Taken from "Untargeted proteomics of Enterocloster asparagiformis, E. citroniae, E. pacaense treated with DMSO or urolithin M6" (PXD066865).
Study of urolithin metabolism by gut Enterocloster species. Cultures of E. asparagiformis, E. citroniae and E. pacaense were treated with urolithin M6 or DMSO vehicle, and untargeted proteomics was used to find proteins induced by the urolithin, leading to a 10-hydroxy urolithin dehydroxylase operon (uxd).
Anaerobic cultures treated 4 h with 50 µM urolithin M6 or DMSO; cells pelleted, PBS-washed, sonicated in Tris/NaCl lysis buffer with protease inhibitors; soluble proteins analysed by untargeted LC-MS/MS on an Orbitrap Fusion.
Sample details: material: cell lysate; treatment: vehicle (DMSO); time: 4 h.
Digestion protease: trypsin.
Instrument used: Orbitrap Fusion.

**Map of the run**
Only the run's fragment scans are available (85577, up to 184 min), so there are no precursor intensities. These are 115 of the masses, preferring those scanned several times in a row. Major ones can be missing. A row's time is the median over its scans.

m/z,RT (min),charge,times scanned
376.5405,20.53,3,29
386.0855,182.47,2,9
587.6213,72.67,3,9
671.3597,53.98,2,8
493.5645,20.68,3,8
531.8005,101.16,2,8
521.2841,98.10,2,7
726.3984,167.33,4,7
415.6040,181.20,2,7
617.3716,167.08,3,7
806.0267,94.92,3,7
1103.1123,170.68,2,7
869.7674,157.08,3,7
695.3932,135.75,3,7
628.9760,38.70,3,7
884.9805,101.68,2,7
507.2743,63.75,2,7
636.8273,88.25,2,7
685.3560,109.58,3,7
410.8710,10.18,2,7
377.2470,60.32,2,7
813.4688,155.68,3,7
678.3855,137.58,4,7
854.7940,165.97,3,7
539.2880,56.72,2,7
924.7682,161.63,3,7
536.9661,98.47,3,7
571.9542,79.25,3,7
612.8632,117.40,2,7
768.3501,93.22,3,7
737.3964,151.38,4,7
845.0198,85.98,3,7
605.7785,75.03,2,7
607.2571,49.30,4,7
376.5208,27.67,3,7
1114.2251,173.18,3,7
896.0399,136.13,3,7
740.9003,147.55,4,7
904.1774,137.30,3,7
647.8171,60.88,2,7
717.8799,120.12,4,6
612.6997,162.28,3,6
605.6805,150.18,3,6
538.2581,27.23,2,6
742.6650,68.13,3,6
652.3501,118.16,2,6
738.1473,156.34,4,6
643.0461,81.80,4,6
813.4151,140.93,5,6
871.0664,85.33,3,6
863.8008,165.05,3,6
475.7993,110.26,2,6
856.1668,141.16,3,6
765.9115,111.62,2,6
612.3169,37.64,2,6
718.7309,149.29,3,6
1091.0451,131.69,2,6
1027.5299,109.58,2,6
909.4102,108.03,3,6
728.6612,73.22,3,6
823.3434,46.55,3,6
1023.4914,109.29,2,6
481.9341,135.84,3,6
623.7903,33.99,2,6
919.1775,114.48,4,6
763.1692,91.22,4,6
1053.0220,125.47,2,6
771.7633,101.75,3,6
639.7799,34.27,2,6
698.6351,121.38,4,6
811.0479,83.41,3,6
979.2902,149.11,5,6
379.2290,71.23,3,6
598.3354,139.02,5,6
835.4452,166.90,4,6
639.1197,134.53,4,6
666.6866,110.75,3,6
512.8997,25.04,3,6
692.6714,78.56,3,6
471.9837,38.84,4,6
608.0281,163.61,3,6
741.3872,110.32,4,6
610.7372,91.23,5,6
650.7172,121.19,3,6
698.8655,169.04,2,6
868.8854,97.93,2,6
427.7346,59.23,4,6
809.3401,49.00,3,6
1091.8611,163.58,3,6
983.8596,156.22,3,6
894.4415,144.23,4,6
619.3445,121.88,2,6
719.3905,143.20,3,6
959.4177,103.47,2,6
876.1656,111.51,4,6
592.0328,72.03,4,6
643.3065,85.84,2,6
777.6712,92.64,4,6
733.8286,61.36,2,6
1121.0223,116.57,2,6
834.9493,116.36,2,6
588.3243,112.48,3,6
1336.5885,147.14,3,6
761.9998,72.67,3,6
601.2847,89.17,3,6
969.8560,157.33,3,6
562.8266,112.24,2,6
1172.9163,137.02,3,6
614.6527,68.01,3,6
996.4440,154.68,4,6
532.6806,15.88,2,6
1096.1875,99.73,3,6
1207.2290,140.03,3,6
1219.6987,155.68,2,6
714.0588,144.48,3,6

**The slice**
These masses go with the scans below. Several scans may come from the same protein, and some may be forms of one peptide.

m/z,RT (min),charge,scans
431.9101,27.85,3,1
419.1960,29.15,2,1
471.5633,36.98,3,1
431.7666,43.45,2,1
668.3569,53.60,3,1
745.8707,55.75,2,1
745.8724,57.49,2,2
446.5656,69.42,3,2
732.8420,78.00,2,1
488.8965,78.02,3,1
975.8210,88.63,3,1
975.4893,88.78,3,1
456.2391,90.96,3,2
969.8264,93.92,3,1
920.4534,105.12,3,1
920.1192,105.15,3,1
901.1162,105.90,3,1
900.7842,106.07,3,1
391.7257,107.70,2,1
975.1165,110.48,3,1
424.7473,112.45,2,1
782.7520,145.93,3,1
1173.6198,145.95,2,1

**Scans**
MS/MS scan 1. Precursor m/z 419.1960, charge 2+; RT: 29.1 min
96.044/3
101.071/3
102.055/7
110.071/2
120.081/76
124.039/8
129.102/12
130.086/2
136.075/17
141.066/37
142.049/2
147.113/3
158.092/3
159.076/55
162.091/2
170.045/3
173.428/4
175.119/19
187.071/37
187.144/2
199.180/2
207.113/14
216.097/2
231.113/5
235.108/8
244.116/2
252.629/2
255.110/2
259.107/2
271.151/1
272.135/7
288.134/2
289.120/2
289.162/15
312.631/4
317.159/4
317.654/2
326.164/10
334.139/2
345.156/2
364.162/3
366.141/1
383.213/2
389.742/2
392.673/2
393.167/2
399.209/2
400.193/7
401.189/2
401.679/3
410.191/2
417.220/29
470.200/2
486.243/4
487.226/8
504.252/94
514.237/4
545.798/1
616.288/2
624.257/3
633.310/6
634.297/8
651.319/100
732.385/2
Putative peptide: GEFSQNR (99%)
Protein: Peptidyl-prolyl cis-trans isomerase (WMQ36_14610, A0ABV1D727, Enterocloster hominis)
Fragment matches:
175.119	y1
289.162	y2
417.220	y3
504.252	y4
252.629	y4(2+)
651.319	y5
326.164	y5(2+)
187.071	b2
334.139	b3
158.092	y1-17
271.151	y2-18
272.135	y2-17
399.209	y3-18
400.193	y3-17
486.243	y4-18
487.226	y4-17
244.116	y4-17(2+)
633.310	y5-18
634.297	y5-17
317.159	y5-18(2+)
317.654	y5-17(2+)
159.076	a2
410.191	precursor-18(2+)
207.113	int FS-28
216.097	int SQ
235.108	int FS
101.071	immonium Q
102.055	immonium E
120.081	immonium F

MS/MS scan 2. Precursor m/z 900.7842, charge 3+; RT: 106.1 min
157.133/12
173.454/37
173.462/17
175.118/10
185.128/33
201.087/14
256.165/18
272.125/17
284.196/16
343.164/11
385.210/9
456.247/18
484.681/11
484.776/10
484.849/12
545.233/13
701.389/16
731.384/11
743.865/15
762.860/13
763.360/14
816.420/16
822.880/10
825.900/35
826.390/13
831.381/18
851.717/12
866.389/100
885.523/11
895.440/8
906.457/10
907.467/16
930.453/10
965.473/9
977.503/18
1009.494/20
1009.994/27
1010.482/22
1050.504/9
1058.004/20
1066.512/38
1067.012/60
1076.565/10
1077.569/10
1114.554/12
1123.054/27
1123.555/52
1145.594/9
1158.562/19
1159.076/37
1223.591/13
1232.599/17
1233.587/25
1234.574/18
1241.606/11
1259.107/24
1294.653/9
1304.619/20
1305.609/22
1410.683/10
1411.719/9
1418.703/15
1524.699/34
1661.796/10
Putative peptide: LAAEALNGTVVHPGEEFSFNSAVGQR (99%)
Protein: Vancomycin resistance protein YoaR (ABID13_001131, A0ABV2FU18, Enterocloster citroniae)
Fragment matches:
175.118	y1
731.384	y7
965.473	y9
1241.606	y11
1524.699	y14
762.860	y14(2+)
1661.796	y15
831.381	y15(2+)
930.453	y17(2+)
1009.494	y19(2+)
1066.512	y20(2+)
1123.054	y21(2+)
1158.562	y22(2+)
185.128	b2
256.165	b3
385.210	b4
456.247	b5
1223.591	y11-18
822.880	y15-17(2+)
1058.004	y20-17(2+)
1114.554	y21-17(2+)
157.133	a2
272.125	int AAE
343.164	int AAEA
763.360	y14(2+) isotope
1009.994	y19(2+) isotope
1067.012	y20(2+) isotope
1123.555	y21(2+) isotope

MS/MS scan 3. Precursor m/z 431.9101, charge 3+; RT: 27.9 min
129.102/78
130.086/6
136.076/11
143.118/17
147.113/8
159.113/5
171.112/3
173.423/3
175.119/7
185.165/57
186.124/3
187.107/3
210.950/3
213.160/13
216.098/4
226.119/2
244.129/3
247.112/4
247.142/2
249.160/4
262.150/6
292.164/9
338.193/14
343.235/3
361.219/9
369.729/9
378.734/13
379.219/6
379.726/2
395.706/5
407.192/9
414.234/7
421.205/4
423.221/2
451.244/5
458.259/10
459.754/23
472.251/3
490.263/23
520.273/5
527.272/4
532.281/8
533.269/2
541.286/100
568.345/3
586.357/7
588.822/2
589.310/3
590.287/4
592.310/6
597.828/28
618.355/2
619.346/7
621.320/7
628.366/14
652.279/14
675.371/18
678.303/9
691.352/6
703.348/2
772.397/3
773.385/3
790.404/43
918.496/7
Putative peptide: VIYKDGKEVSR (99%)
Protein: Vancomycin resistance protein YoaR (ABID13_001131, A0ABV2FU18, Enterocloster citroniae)
Fragment matches:
175.119	y1
262.150	y2
361.219	y3
490.263	y4
618.355	y5
675.371	y6
338.193	y6(2+)
790.404	y7
395.706	y7(2+)
918.496	y8
459.754	y8(2+)
541.286	y9(2+)
597.828	y10(2+)
213.160	b2
619.346	b5
472.251	y4-18
772.397	y7-18
773.385	y7-17
451.244	y8-17(2+)
532.281	y9-18(2+)
588.822	y10-18(2+)
589.310	y10-17(2+)
185.165	a2
159.113	int VS-28
186.124	int GK
187.107	int VS
244.129	int KD
292.164	int YK
407.192	int YKD
414.234	int GKEV
520.273	int IYKD
136.076	immonium Y

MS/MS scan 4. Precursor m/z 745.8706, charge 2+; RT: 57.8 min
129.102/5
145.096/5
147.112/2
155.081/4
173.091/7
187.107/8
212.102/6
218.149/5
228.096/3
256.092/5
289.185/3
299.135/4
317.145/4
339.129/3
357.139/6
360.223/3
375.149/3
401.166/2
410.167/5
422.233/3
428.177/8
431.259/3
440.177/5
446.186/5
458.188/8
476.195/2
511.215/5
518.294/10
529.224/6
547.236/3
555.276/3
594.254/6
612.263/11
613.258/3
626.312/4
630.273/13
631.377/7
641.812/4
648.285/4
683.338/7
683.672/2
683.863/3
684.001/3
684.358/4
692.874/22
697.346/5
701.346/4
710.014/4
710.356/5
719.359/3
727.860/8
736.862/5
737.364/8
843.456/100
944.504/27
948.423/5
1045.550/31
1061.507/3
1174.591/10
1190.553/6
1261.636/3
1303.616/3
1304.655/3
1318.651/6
Putative peptide: ATGSETTPDISAAAAK (99%)
Protein: Vancomycin resistance protein YoaR (ABID13_001131, A0ABV2FU18, Enterocloster citroniae)
Fragment matches:
147.112	y1
218.149	y2
289.185	y3
360.223	y4
431.259	y5
518.294	y6
631.377	y7
843.456	y9
422.233	y9(2+)
944.504	y10
1045.550	y11
1174.591	y12
1261.636	y13
1318.651	y14
710.356	y15(2+)
173.091	b2
317.145	b4
446.186	b5
547.236	b6
648.285	b7
129.102	y1-18
701.346	y15-18(2+)
155.081	b2-18
212.102	b3-18
299.135	b4-18
428.177	b5-18
529.224	b6-18
630.273	b7-18
145.096	a2
736.862	precursor-18(2+)
737.364	precursor-17(2+)
375.149	int TGSE
555.276	int PDISAA

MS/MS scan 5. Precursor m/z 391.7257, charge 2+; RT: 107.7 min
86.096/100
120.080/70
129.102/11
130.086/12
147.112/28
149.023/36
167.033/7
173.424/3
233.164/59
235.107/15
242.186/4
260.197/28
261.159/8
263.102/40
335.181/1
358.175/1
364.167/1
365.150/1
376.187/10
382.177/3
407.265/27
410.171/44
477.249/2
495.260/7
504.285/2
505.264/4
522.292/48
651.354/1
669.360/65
Putative peptide: no peptide assigned

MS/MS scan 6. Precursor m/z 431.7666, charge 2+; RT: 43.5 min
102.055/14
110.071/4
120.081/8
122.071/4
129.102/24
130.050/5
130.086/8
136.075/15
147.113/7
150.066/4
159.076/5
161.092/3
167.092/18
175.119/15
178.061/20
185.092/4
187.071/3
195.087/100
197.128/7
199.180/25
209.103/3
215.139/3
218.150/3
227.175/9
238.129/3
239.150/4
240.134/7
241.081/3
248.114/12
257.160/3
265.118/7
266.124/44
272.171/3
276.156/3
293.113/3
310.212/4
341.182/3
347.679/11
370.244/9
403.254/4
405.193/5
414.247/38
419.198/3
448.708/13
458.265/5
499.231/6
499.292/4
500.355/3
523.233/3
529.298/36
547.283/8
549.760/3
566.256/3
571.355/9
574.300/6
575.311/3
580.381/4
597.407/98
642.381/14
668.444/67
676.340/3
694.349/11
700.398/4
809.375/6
Putative peptide: GHAPVILR (99%)
Protein: Vancomycin resistance protein YoaR (ABID13_001131, A0ABV2FU18, Enterocloster citroniae)
Fragment matches:
175.119	y1
500.355	y4
597.407	y5
668.444	y6
403.254	y7(2+)
195.087	b2
266.124	b3
580.381	y5-17
248.114	b3-18
167.092	a2
238.129	a3
197.128	int PV
199.180	int IL-28
209.103	int HA
227.175	int IL
310.212	int PVI
110.071	immonium H

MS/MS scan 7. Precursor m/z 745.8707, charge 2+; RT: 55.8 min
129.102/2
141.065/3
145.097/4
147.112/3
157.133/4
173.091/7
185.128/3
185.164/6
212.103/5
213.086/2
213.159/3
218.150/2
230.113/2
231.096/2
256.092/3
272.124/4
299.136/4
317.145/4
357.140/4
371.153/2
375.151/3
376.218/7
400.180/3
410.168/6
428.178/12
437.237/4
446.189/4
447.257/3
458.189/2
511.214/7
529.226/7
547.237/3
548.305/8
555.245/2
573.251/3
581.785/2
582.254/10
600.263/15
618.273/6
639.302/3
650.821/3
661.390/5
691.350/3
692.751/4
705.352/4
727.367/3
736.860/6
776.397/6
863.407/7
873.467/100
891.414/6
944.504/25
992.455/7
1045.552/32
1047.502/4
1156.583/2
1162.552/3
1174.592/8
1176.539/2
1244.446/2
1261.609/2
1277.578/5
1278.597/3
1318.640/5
Same precursor as scan 4, but 2 min earlier. The peaks in common include scan 4's b6, y1, y2, y10, y11, y12, y13 and y14.
Putative peptide: ATGSETTPDISAAAAK (90%)
Protein: Vancomycin resistance protein YoaR (ABID13_001131, A0ABV2FU18, Enterocloster citroniae)
Fragment matches:
147.112	y1
218.150	y2
944.504	y10
1045.552	y11
1174.592	y12
1261.609	y13
1318.640	y14
173.091	b2
230.113	b3
317.145	b4
446.189	b5
547.237	b6
129.102	y1-18
1156.583	y12-18
650.821	y14-18(2+)
212.103	b3-18
299.136	b4-18
428.178	b5-18
529.226	b6-18
145.097	a2
736.860	precursor-18(2+)
375.151	int TGSE

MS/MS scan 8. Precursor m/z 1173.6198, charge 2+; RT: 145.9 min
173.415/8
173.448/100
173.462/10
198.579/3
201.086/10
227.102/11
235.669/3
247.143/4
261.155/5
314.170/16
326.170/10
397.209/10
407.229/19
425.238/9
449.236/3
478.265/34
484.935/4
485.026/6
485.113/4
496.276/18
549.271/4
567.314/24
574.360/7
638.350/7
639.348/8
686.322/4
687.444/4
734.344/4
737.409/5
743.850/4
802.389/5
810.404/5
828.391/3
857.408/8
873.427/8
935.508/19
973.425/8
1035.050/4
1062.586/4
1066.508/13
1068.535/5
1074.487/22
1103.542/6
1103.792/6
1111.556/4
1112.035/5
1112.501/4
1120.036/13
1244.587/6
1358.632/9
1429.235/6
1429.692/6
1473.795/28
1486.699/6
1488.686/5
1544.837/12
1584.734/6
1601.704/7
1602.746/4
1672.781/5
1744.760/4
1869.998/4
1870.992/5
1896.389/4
Putative peptide: AELYPEVAPNTVNNFISLINK (90%)
Protein: Peptidyl-prolyl cis-trans isomerase (WMQ36_14610, A0ABV1D727, Enterocloster hominis)
Fragment matches:
261.155	y2
574.360	y5
687.444	y6
1062.586	y9
1473.795	y13
737.409	y13(2+)
1544.837	y14
1869.998	y17
935.508	y17(2+)
201.086	b2
314.170	b3
802.389	b7
873.427	b8
1066.508	b10-18
326.170	int PEV
397.209	int PEVA
1870.992	y17 isotope

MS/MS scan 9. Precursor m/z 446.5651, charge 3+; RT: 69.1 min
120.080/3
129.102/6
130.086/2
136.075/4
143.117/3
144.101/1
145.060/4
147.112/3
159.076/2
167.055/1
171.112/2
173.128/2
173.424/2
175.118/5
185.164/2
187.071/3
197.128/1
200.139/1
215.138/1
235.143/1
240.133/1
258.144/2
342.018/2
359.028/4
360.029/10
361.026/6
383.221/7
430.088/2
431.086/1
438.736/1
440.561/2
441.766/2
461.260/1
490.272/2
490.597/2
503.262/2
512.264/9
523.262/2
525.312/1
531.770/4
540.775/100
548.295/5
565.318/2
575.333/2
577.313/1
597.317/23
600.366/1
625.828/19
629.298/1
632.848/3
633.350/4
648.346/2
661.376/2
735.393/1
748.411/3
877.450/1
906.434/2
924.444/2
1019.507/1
Putative peptide: SGLGEESISFRR (99%)
Protein: Vancomycin resistance protein YoaR (ABID13_001131, A0ABV2FU18, Enterocloster citroniae)
Fragment matches:
175.118	y1
565.318	y4
383.221	y6(2+)
512.264	y8(2+)
540.775	y9(2+)
597.317	y10(2+)
625.828	y11(2+)
145.060	b2
258.144	b3
461.260	y3-17
548.295	y4-17
661.376	y5-17
748.411	y6-17
877.450	y7-17
438.736	y7-18(2+)
503.262	y8-18(2+)
531.770	y9-18(2+)
240.133	b3-18
440.561	precursor-18(3+)
143.117	int GL-28
159.076	int GE-28
171.112	int GL
187.071	int GE
120.080	immonium F

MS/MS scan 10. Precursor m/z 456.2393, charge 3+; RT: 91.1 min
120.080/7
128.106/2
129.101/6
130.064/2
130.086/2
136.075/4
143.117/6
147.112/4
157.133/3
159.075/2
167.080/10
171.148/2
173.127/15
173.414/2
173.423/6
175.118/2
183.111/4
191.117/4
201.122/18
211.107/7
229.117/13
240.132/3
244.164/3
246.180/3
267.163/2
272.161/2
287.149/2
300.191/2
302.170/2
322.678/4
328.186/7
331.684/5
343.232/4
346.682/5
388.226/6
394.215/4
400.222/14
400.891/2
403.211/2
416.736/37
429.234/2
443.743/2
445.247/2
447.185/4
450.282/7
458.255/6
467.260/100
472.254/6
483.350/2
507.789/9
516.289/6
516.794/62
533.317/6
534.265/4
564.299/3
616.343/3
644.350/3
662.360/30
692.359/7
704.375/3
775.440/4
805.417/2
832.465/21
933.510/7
Putative peptide: no peptide assigned

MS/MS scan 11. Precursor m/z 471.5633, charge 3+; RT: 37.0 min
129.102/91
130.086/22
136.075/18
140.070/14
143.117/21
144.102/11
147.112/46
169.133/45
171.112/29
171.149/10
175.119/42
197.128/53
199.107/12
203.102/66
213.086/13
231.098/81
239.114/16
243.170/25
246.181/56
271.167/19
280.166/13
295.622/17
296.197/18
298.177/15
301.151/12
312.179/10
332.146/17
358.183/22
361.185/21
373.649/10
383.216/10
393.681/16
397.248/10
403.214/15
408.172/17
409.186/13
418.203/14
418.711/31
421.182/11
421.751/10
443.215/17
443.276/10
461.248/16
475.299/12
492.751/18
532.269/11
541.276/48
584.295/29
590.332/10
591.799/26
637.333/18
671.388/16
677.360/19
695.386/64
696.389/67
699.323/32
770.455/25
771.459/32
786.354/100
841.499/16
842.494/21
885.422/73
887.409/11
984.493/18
Putative peptide: unidentified

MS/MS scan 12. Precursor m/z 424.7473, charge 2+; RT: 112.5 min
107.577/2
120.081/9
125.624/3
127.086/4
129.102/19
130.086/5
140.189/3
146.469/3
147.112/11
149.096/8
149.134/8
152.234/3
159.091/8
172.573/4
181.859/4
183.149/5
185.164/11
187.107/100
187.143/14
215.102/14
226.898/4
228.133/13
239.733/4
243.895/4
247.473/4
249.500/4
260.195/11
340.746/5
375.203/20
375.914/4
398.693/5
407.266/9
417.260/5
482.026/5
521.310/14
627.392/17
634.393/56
Putative peptide: DVLNFLK (90%)
Protein: ABC transporter, ATP-binding protein (CLOSTASPAR_05774, C0D925, [Clostridium] asparagiforme)
Fragment matches:
147.112	y1
260.195	y2
407.266	y3
521.310	y4
634.393	y5
215.102	b2
129.102	y1-18
130.086	y1-17
187.107	a2
228.133	int LN
375.203	int LNF
120.081	immonium F

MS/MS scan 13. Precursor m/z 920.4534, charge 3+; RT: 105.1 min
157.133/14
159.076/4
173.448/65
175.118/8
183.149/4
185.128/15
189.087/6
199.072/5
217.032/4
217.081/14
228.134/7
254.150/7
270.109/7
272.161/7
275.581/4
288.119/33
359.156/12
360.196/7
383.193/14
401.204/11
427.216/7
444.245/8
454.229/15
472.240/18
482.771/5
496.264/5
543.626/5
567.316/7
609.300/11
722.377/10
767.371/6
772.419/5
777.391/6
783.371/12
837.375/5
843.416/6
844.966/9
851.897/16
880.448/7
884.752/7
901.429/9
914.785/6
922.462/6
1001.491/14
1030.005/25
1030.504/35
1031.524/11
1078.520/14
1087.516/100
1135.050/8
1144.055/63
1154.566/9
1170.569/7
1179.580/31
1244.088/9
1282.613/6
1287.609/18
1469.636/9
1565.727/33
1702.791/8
Putative peptide: LASEALN[+0.9840]GTVVHPGEEFSFNQAVGQR picked at isotope +1 (90%)
Protein: a variant or close relative of Vancomycin resistance protein YoaR (ABID13_001131, A0ABV2FU18, Enterocloster citroniae)
Fragment matches:
175.118	y1
360.196	y3
1282.613	y11
1565.727	y14
783.371	y14(2+)
1702.791	y15
851.897	y15(2+)
901.429	y16(2+)
1001.491	y18(2+)
1030.005	y19(2+)
1087.516	y20(2+)
1144.055	y21(2+)
1179.580	y22(2+)
1244.088	y23(2+)
1287.609	y24(2+)
185.128	b2
272.161	b3
401.204	b4
472.240	b5
1078.520	y20-18(2+)
1135.050	y21-18(2+)
1170.569	y22-18(2+)
254.150	b3-18
383.193	b4-18
454.229	b5-18
567.316	b6-18
157.133	a2
444.245	a5
159.076	int AS
189.087	int SE-28
199.072	int SE-18
217.081	int SE
228.134	int AVG
270.109	int ASE-18
288.119	int ASE
359.156	int ASEA
1030.504	y19(2+) isotope

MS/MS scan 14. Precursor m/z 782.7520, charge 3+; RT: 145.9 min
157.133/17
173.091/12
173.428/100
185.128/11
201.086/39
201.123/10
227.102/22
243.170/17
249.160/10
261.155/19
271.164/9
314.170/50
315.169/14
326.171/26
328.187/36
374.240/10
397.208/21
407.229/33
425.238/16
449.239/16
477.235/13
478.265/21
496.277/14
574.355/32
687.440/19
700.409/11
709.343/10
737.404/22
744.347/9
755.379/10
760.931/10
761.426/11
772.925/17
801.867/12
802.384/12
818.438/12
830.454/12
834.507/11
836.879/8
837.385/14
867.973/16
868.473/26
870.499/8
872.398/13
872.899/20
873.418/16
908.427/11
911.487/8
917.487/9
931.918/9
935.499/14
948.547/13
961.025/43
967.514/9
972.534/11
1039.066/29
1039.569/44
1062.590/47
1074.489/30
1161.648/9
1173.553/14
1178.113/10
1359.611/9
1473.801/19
The same neutral mass as scan 8, at another charge and at about the same time. The peaks in common include that scan's b3, y2, y5, y6, y9, y13, y13(2+) and y17(2+).
Putative peptide: AELYPEVAPNTVNNFISLINK (99%)
Protein: Peptidyl-prolyl cis-trans isomerase (WMQ36_14610, A0ABV1D727, Enterocloster hominis)
Fragment matches:
261.155	y2
374.240	y3
574.355	y5
687.440	y6
834.507	y7
948.547	y8
1062.590	y9
1161.648	y10
1473.801	y13
737.404	y13(2+)
772.925	y14(2+)
935.499	y17(2+)
201.086	b2
314.170	b3
477.235	b4
173.091	a2
449.239	a4
326.171	int PEV
397.208	int PEVA

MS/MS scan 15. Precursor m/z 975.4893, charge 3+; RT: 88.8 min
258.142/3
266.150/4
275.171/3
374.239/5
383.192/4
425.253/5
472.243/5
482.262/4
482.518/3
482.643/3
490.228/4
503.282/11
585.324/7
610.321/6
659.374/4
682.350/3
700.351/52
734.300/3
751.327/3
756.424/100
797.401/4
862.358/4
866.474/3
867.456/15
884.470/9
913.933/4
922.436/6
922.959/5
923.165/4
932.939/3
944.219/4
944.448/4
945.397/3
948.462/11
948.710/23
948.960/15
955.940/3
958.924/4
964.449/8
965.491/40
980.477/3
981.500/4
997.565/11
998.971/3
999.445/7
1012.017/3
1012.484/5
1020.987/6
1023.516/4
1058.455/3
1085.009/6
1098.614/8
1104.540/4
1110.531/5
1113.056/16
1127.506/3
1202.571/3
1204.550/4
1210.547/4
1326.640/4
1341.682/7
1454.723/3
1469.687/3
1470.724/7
Putative peptide: KVEDLDPPAPTYQEDQTLQPGVEVQK (99%)
Protein: Vancomycin resistance protein YoaR (ABID13_001131, A0ABV2FU18, Enterocloster citroniae)
Fragment matches:
275.171	y2
374.239	y3
503.282	y4
659.374	y6
756.424	y7
997.565	y9
1098.614	y10
1470.724	y13
980.477	y17(2+)
1113.056	y20(2+)
472.243	b4
585.324	b5
700.351	b6
797.401	b7
965.491	b9
1326.640	b12
1454.723	b13
913.933	b16(2+)
964.449	b17(2+)
1020.987	b18(2+)
1085.009	b19(2+)
258.142	y2-17
866.474	y8-18
867.456	y8-17
922.959	y16-18(2+)
1104.540	y20-17(2+)
948.462	b9-17
955.940	b17-17(2+)
1012.484	b18-17(2+)
1202.571	b22-18(2+)
266.150	int PPA
383.192	int PGVE
482.262	int PGVEV
490.228	int PTYQ
610.321	int PGVEVQ
734.300	int PTYQED

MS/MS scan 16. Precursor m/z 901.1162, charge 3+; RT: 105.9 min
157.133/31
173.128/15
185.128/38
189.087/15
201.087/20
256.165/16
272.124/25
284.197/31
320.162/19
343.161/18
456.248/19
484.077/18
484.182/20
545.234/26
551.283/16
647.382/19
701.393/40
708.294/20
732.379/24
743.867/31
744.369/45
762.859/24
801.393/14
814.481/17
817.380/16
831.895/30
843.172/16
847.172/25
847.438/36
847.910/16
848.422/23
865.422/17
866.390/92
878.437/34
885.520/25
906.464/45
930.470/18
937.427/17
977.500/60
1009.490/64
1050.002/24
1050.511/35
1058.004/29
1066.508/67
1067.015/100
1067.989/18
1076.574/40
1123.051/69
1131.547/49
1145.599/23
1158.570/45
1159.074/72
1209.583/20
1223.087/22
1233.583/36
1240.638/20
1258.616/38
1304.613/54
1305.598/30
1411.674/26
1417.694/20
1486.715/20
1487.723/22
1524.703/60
Putative peptide: LAAEALNGTVVHPGEEFSFNSAVGQR picked at isotope +1 (90%)
Protein: Vancomycin resistance protein YoaR (ABID13_001131, A0ABV2FU18, Enterocloster citroniae)
Fragment matches:
878.437	y8
1524.703	y14
762.859	y14(2+)
1009.490	y19(2+)
1066.508	y20(2+)
1123.051	y21(2+)
1158.570	y22(2+)
1223.087	y23(2+)
1258.616	y24(2+)
185.128	b2
256.165	b3
456.248	b5
1058.004	y20-17(2+)
157.133	a2
272.124	int AAE
343.161	int AAEA
1067.015	y20(2+) isotope
1159.074	y22(2+) isotope

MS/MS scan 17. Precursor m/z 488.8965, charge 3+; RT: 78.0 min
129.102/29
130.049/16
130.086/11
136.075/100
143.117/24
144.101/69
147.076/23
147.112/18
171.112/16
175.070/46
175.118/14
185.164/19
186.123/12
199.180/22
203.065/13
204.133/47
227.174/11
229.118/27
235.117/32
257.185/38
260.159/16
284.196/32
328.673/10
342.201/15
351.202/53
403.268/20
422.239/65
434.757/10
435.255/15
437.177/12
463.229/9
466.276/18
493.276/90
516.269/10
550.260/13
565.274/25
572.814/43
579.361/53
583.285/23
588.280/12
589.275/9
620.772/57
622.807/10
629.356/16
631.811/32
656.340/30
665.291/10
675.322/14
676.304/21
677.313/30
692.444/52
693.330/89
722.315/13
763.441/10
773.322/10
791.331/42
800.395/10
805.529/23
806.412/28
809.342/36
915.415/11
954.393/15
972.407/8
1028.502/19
Putative peptide: DSPHLDGSYAAFGK (99%)
Protein: Peptidyl-prolyl cis-trans isomerase (WMQ36_14610, A0ABV1D727, Enterocloster hominis)
Fragment matches:
147.112	y1
204.133	y2
351.202	y3
422.239	y4
493.276	y5
656.340	y6
328.673	y6(2+)
800.395	y8
915.415	y9
1028.502	y10
583.285	y11(2+)
631.811	y12(2+)
675.322	y13(2+)
203.065	b2
437.177	b4
550.260	b5
665.291	b6
722.315	b7
809.342	b8
972.407	b9
129.102	y1-18
130.086	y1-17
186.123	y2-18
622.807	y12-18(2+)
791.331	b8-18
954.393	b9-18
175.070	a2
229.118	int LD
235.117	int PH
463.229	int PHLD
136.075	immonium Y

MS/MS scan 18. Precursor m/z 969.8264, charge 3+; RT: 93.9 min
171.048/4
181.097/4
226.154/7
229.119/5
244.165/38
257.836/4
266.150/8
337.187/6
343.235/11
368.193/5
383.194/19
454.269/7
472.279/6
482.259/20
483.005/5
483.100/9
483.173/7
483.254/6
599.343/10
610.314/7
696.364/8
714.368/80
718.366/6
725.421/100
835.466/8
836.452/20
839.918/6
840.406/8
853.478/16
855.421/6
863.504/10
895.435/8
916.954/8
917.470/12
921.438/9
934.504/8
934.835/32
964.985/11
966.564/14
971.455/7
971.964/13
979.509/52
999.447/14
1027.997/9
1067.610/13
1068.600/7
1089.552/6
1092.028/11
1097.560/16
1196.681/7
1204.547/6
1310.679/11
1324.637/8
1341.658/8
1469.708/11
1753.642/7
Putative peptide: KVEELDPPAPTYQEDQTLQPGVEVPK (90%)
Protein: a variant or close relative of Vancomycin resistance protein YoaR (ABID13_001131, A0ABV2FU18, Enterocloster citroniae)
Fragment matches:
244.165	y2
343.235	y3
472.279	y4
725.421	y7
853.478	y8
966.564	y9
1067.610	y10
964.985	y17(2+)
1097.560	y20(2+)
599.343	b5
714.368	b6
979.509	b9
971.455	b17(2+)
1027.997	b18(2+)
1092.028	b19(2+)
226.154	y2-18
454.269	y4-18
835.466	y8-18
836.452	y8-17
696.364	b6-18
229.119	int VE
266.150	int PPA
383.194	int PGVE
482.259	int PGVEV
971.964	b17(2+) isotope

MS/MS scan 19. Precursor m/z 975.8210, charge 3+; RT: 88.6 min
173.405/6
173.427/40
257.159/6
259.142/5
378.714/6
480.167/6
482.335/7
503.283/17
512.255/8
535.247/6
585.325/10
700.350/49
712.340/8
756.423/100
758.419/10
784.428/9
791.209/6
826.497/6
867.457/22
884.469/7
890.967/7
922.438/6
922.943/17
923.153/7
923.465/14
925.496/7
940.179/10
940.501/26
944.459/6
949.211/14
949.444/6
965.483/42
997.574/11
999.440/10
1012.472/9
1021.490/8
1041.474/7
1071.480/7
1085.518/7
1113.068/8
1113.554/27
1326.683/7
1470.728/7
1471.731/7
Putative peptide: KVEDLDPPAPTYQEDQTLQPGVEVQK picked at isotope +1 (60%); KVEDLDPPAPTYQEDQ[+0.9840]TLQPGVEVQK (15%); KVEDLDPPAPTYQ[+0.9840]EDQTLQPGVEVQK (10%)
Either deamidation, or the instrument picked a heavier isotope.
Protein: Vancomycin resistance protein YoaR (ABID13_001131, A0ABV2FU18, Enterocloster citroniae)
Fragment matches under the best match:
503.283	y4
756.423	y7
378.714	y7(2+)
884.469	y8
997.574	y9
1470.728	y13
1113.068	y20(2+)
585.325	b5
700.350	b6
965.483	b9
1326.683	b12
257.159	y2-18
867.457	y8-17
922.943	y16-18(2+)
923.465	y16-17(2+)
1012.472	b18-17(2+)
1471.731	y13 isotope

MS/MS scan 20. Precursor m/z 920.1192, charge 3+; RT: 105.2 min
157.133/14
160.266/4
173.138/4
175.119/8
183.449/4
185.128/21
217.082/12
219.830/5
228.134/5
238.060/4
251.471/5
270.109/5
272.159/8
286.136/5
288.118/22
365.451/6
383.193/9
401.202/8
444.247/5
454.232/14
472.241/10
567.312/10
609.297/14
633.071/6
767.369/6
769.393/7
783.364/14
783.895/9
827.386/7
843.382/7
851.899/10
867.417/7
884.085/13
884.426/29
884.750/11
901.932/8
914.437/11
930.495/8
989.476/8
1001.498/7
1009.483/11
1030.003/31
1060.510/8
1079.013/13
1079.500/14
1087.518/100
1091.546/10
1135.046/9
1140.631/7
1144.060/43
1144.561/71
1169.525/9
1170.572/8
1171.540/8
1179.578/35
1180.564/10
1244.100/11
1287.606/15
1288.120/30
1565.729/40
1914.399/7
Putative peptide: LASEALN[+0.9840]GTVVHPGEEFSFNQAVGQR (90%)
Protein: a variant or close relative of Vancomycin resistance protein YoaR (ABID13_001131, A0ABV2FU18, Enterocloster citroniae)
Fragment matches:
175.119	y1
1565.729	y14
783.364	y14(2+)
851.899	y15(2+)
1001.498	y18(2+)
1030.003	y19(2+)
1087.518	y20(2+)
1144.060	y21(2+)
1179.578	y22(2+)
1244.100	y23(2+)
1287.606	y24(2+)
185.128	b2
272.159	b3
401.202	b4
472.241	b5
989.476	y9-17
843.382	y15-17(2+)
1079.013	y20-17(2+)
1135.046	y21-18(2+)
1170.572	y22-18(2+)
383.193	b4-18
454.232	b5-18
567.312	b6-18
157.133	a2
444.247	a5
914.437	precursor-17(3+)
217.082	int SE
228.134	int AVG
270.109	int ASE-18
288.118	int ASE
1144.561	y21(2+) isotope

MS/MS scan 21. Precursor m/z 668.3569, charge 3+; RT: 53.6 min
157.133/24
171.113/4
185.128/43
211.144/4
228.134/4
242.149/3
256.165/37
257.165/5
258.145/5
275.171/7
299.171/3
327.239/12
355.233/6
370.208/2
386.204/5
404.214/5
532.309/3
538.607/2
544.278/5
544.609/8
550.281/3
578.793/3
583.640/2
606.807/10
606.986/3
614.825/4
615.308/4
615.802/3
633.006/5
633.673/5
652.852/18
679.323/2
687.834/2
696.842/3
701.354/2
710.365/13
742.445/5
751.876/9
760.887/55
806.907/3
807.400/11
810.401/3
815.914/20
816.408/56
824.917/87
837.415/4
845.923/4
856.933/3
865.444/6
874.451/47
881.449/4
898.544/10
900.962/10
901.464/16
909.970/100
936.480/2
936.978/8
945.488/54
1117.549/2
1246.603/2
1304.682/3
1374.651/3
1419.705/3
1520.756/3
Putative peptide: IAAVQTDYQDRPLKEQK (99%)
Protein: Peptidyl-prolyl cis-trans isomerase (WMQ36_14610, A0ABV1D727, Enterocloster hominis)
Fragment matches:
275.171	y2
404.214	y3
532.309	y4
742.445	y6
898.544	y7
1304.682	y10
652.852	y10(2+)
710.365	y11(2+)
1520.756	y12
760.887	y12(2+)
824.917	y13(2+)
874.451	y14(2+)
909.970	y15(2+)
606.986	y15(3+)
945.488	y16(2+)
185.128	b2
256.165	b3
355.233	b4
258.145	y2-17
386.204	y3-18
701.354	y11-18(2+)
751.876	y12-18(2+)
815.914	y13-18(2+)
816.408	y13-17(2+)
865.444	y14-18(2+)
900.962	y15-18(2+)
901.464	y15-17(2+)
936.480	y16-18(2+)
936.978	y16-17(2+)
157.133	a2
327.239	a4
171.113	int AV
211.144	int PL
228.134	int VQ
242.149	int AAV
299.171	int AVQ
370.208	int AAVQ

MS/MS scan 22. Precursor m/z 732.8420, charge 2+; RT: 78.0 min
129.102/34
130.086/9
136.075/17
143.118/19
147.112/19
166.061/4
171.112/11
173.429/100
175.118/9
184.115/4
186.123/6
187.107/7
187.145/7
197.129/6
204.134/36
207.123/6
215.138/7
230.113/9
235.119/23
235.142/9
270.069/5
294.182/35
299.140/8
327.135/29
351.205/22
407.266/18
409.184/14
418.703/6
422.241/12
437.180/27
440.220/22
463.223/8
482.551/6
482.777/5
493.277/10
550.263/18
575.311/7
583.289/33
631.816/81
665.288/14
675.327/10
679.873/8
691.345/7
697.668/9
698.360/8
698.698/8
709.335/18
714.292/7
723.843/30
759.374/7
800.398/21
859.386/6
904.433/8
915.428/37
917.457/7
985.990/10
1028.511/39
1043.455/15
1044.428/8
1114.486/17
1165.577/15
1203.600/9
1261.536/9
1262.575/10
The same neutral mass as scan 17, in a different charge state and at about the same time. The peaks in common include that scan's y4, y5, y8, y9, y10, y11(2+), y12(2+) and y13(2+).
Putative peptide: DSPHLDGSYAAFGK (99%)
Protein: Peptidyl-prolyl cis-trans isomerase (WMQ36_14610, A0ABV1D727, Enterocloster hominis)
Fragment matches:
147.112	y1
204.134	y2
351.205	y3
422.241	y4
493.277	y5
800.398	y8
915.428	y9
1028.511	y10
1165.577	y11
583.289	y11(2+)
631.816	y12(2+)
675.327	y13(2+)
437.180	b4
550.263	b5
665.288	b6
1043.455	b10
1114.486	b11
1261.536	b12
129.102	y1-18
130.086	y1-17
186.123	y2-18
187.107	y2-17
409.184	a4
723.843	precursor-18(2+)
207.123	int PH-28
235.119	int PH
136.075	immonium Y

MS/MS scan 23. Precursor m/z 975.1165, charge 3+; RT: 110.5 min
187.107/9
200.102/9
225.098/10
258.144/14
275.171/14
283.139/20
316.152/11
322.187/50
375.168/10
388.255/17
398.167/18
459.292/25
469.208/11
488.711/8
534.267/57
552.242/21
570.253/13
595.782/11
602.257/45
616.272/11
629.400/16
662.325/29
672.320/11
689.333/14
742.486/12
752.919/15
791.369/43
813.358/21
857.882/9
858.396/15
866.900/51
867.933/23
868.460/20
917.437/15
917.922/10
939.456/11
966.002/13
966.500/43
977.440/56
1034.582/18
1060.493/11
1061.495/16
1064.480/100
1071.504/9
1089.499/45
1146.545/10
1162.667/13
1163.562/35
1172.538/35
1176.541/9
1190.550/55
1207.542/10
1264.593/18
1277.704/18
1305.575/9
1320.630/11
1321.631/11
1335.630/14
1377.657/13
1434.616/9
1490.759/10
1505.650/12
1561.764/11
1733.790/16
Putative peptide: SHTFEPNYITPGQDATVSWEQPDFR picked at isotope +1 (99%)
Protein: Vancomycin resistance protein YoaR (ABID13_001131, A0ABV2FU18, Enterocloster citroniae)
Fragment matches:
322.187	y2
534.267	y4
662.325	y5
791.369	y6
977.440	y7
1064.480	y8
1264.593	y10
1335.630	y11
866.900	y15(2+)
225.098	b2
602.257	b5
813.358	b7
488.711	b8(2+)
1089.499	b9
1190.550	b10
595.782	b10(2+)
1172.538	b10-18
187.107	int VS
283.139	int PGQ
375.168	int PNY
398.167	int PGQD
570.253	int PGQDAT

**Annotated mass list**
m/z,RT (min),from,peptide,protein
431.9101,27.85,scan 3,VIYKDGKEVSR,Vancomycin resistance protein YoaR (A0ABV2FU18)
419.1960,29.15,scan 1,GEFSQNR,Peptidyl-prolyl cis-trans isomerase (A0ABV1D727)
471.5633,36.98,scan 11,unlabelled,-
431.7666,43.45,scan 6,GHAPVILR,Vancomycin resistance protein YoaR (A0ABV2FU18)
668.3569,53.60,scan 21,IAAVQTDYQDRPLKEQK,Peptidyl-prolyl cis-trans isomerase (A0ABV1D727)
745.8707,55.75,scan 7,ATGSETTPDISAAAAK,Vancomycin resistance protein YoaR (A0ABV2FU18)
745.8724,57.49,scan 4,ATGSETTPDISAAAAK,Vancomycin resistance protein YoaR (A0ABV2FU18)
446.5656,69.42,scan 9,SGLGEESISFRR,Vancomycin resistance protein YoaR (A0ABV2FU18)
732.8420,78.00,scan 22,DSPHLDGSYAAFGK,Peptidyl-prolyl cis-trans isomerase (A0ABV1D727)
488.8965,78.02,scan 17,DSPHLDGSYAAFGK,Peptidyl-prolyl cis-trans isomerase (A0ABV1D727)
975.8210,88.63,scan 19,KVEDLDPPAPTYQEDQTLQPGVEVQK picked at isotope +1 (uncertain),Vancomycin resistance protein YoaR (A0ABV2FU18)
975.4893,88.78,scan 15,KVEDLDPPAPTYQEDQTLQPGVEVQK,Vancomycin resistance protein YoaR (A0ABV2FU18)
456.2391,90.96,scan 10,unlabelled,-
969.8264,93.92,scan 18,KVEELDPPAPTYQEDQTLQPGVEVPK,a variant or close relative of Vancomycin resistance protein YoaR (A0ABV2FU18)
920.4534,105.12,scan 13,LASEALN[+0.9840]GTVVHPGEEFSFNQAVGQR picked at isotope +1,a variant or close relative of Vancomycin resistance protein YoaR (A0ABV2FU18)
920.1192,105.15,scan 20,LASEALN[+0.9840]GTVVHPGEEFSFNQAVGQR,a variant or close relative of Vancomycin resistance protein YoaR (A0ABV2FU18)
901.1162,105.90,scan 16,LAAEALNGTVVHPGEEFSFNSAVGQR picked at isotope +1,Vancomycin resistance protein YoaR (A0ABV2FU18)
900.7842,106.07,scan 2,LAAEALNGTVVHPGEEFSFNSAVGQR,Vancomycin resistance protein YoaR (A0ABV2FU18)
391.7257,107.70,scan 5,unlabelled,-
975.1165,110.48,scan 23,SHTFEPNYITPGQDATVSWEQPDFR picked at isotope +1,Vancomycin resistance protein YoaR (A0ABV2FU18)
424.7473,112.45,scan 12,DVLNFLK,"ABC transporter, ATP-binding protein (C0D925)"
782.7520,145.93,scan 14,AELYPEVAPNTVNNFISLINK,Peptidyl-prolyl cis-trans isomerase (A0ABV1D727)
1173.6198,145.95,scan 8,AELYPEVAPNTVNNFISLINK,Peptidyl-prolyl cis-trans isomerase (A0ABV1D727)

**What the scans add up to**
- Scans 1, 8, 14, 17, 21 and 22: 4 peptides of Peptidyl-prolyl cis-trans isomerase (WMQ36_14610, A0ABV1D727, Enterocloster hominis). These scans cover residues 18-38, 74-80, 113-126 and 137-153 of its 172 residues.
- Scans 2, 3, 4, 6, 7, 9, 13, 15, 16, 18, 19, 20 and 23: 9 peptides of Vancomycin resistance protein YoaR (ABID13_001131, A0ABV2FU18, Enterocloster citroniae) or of its close relatives.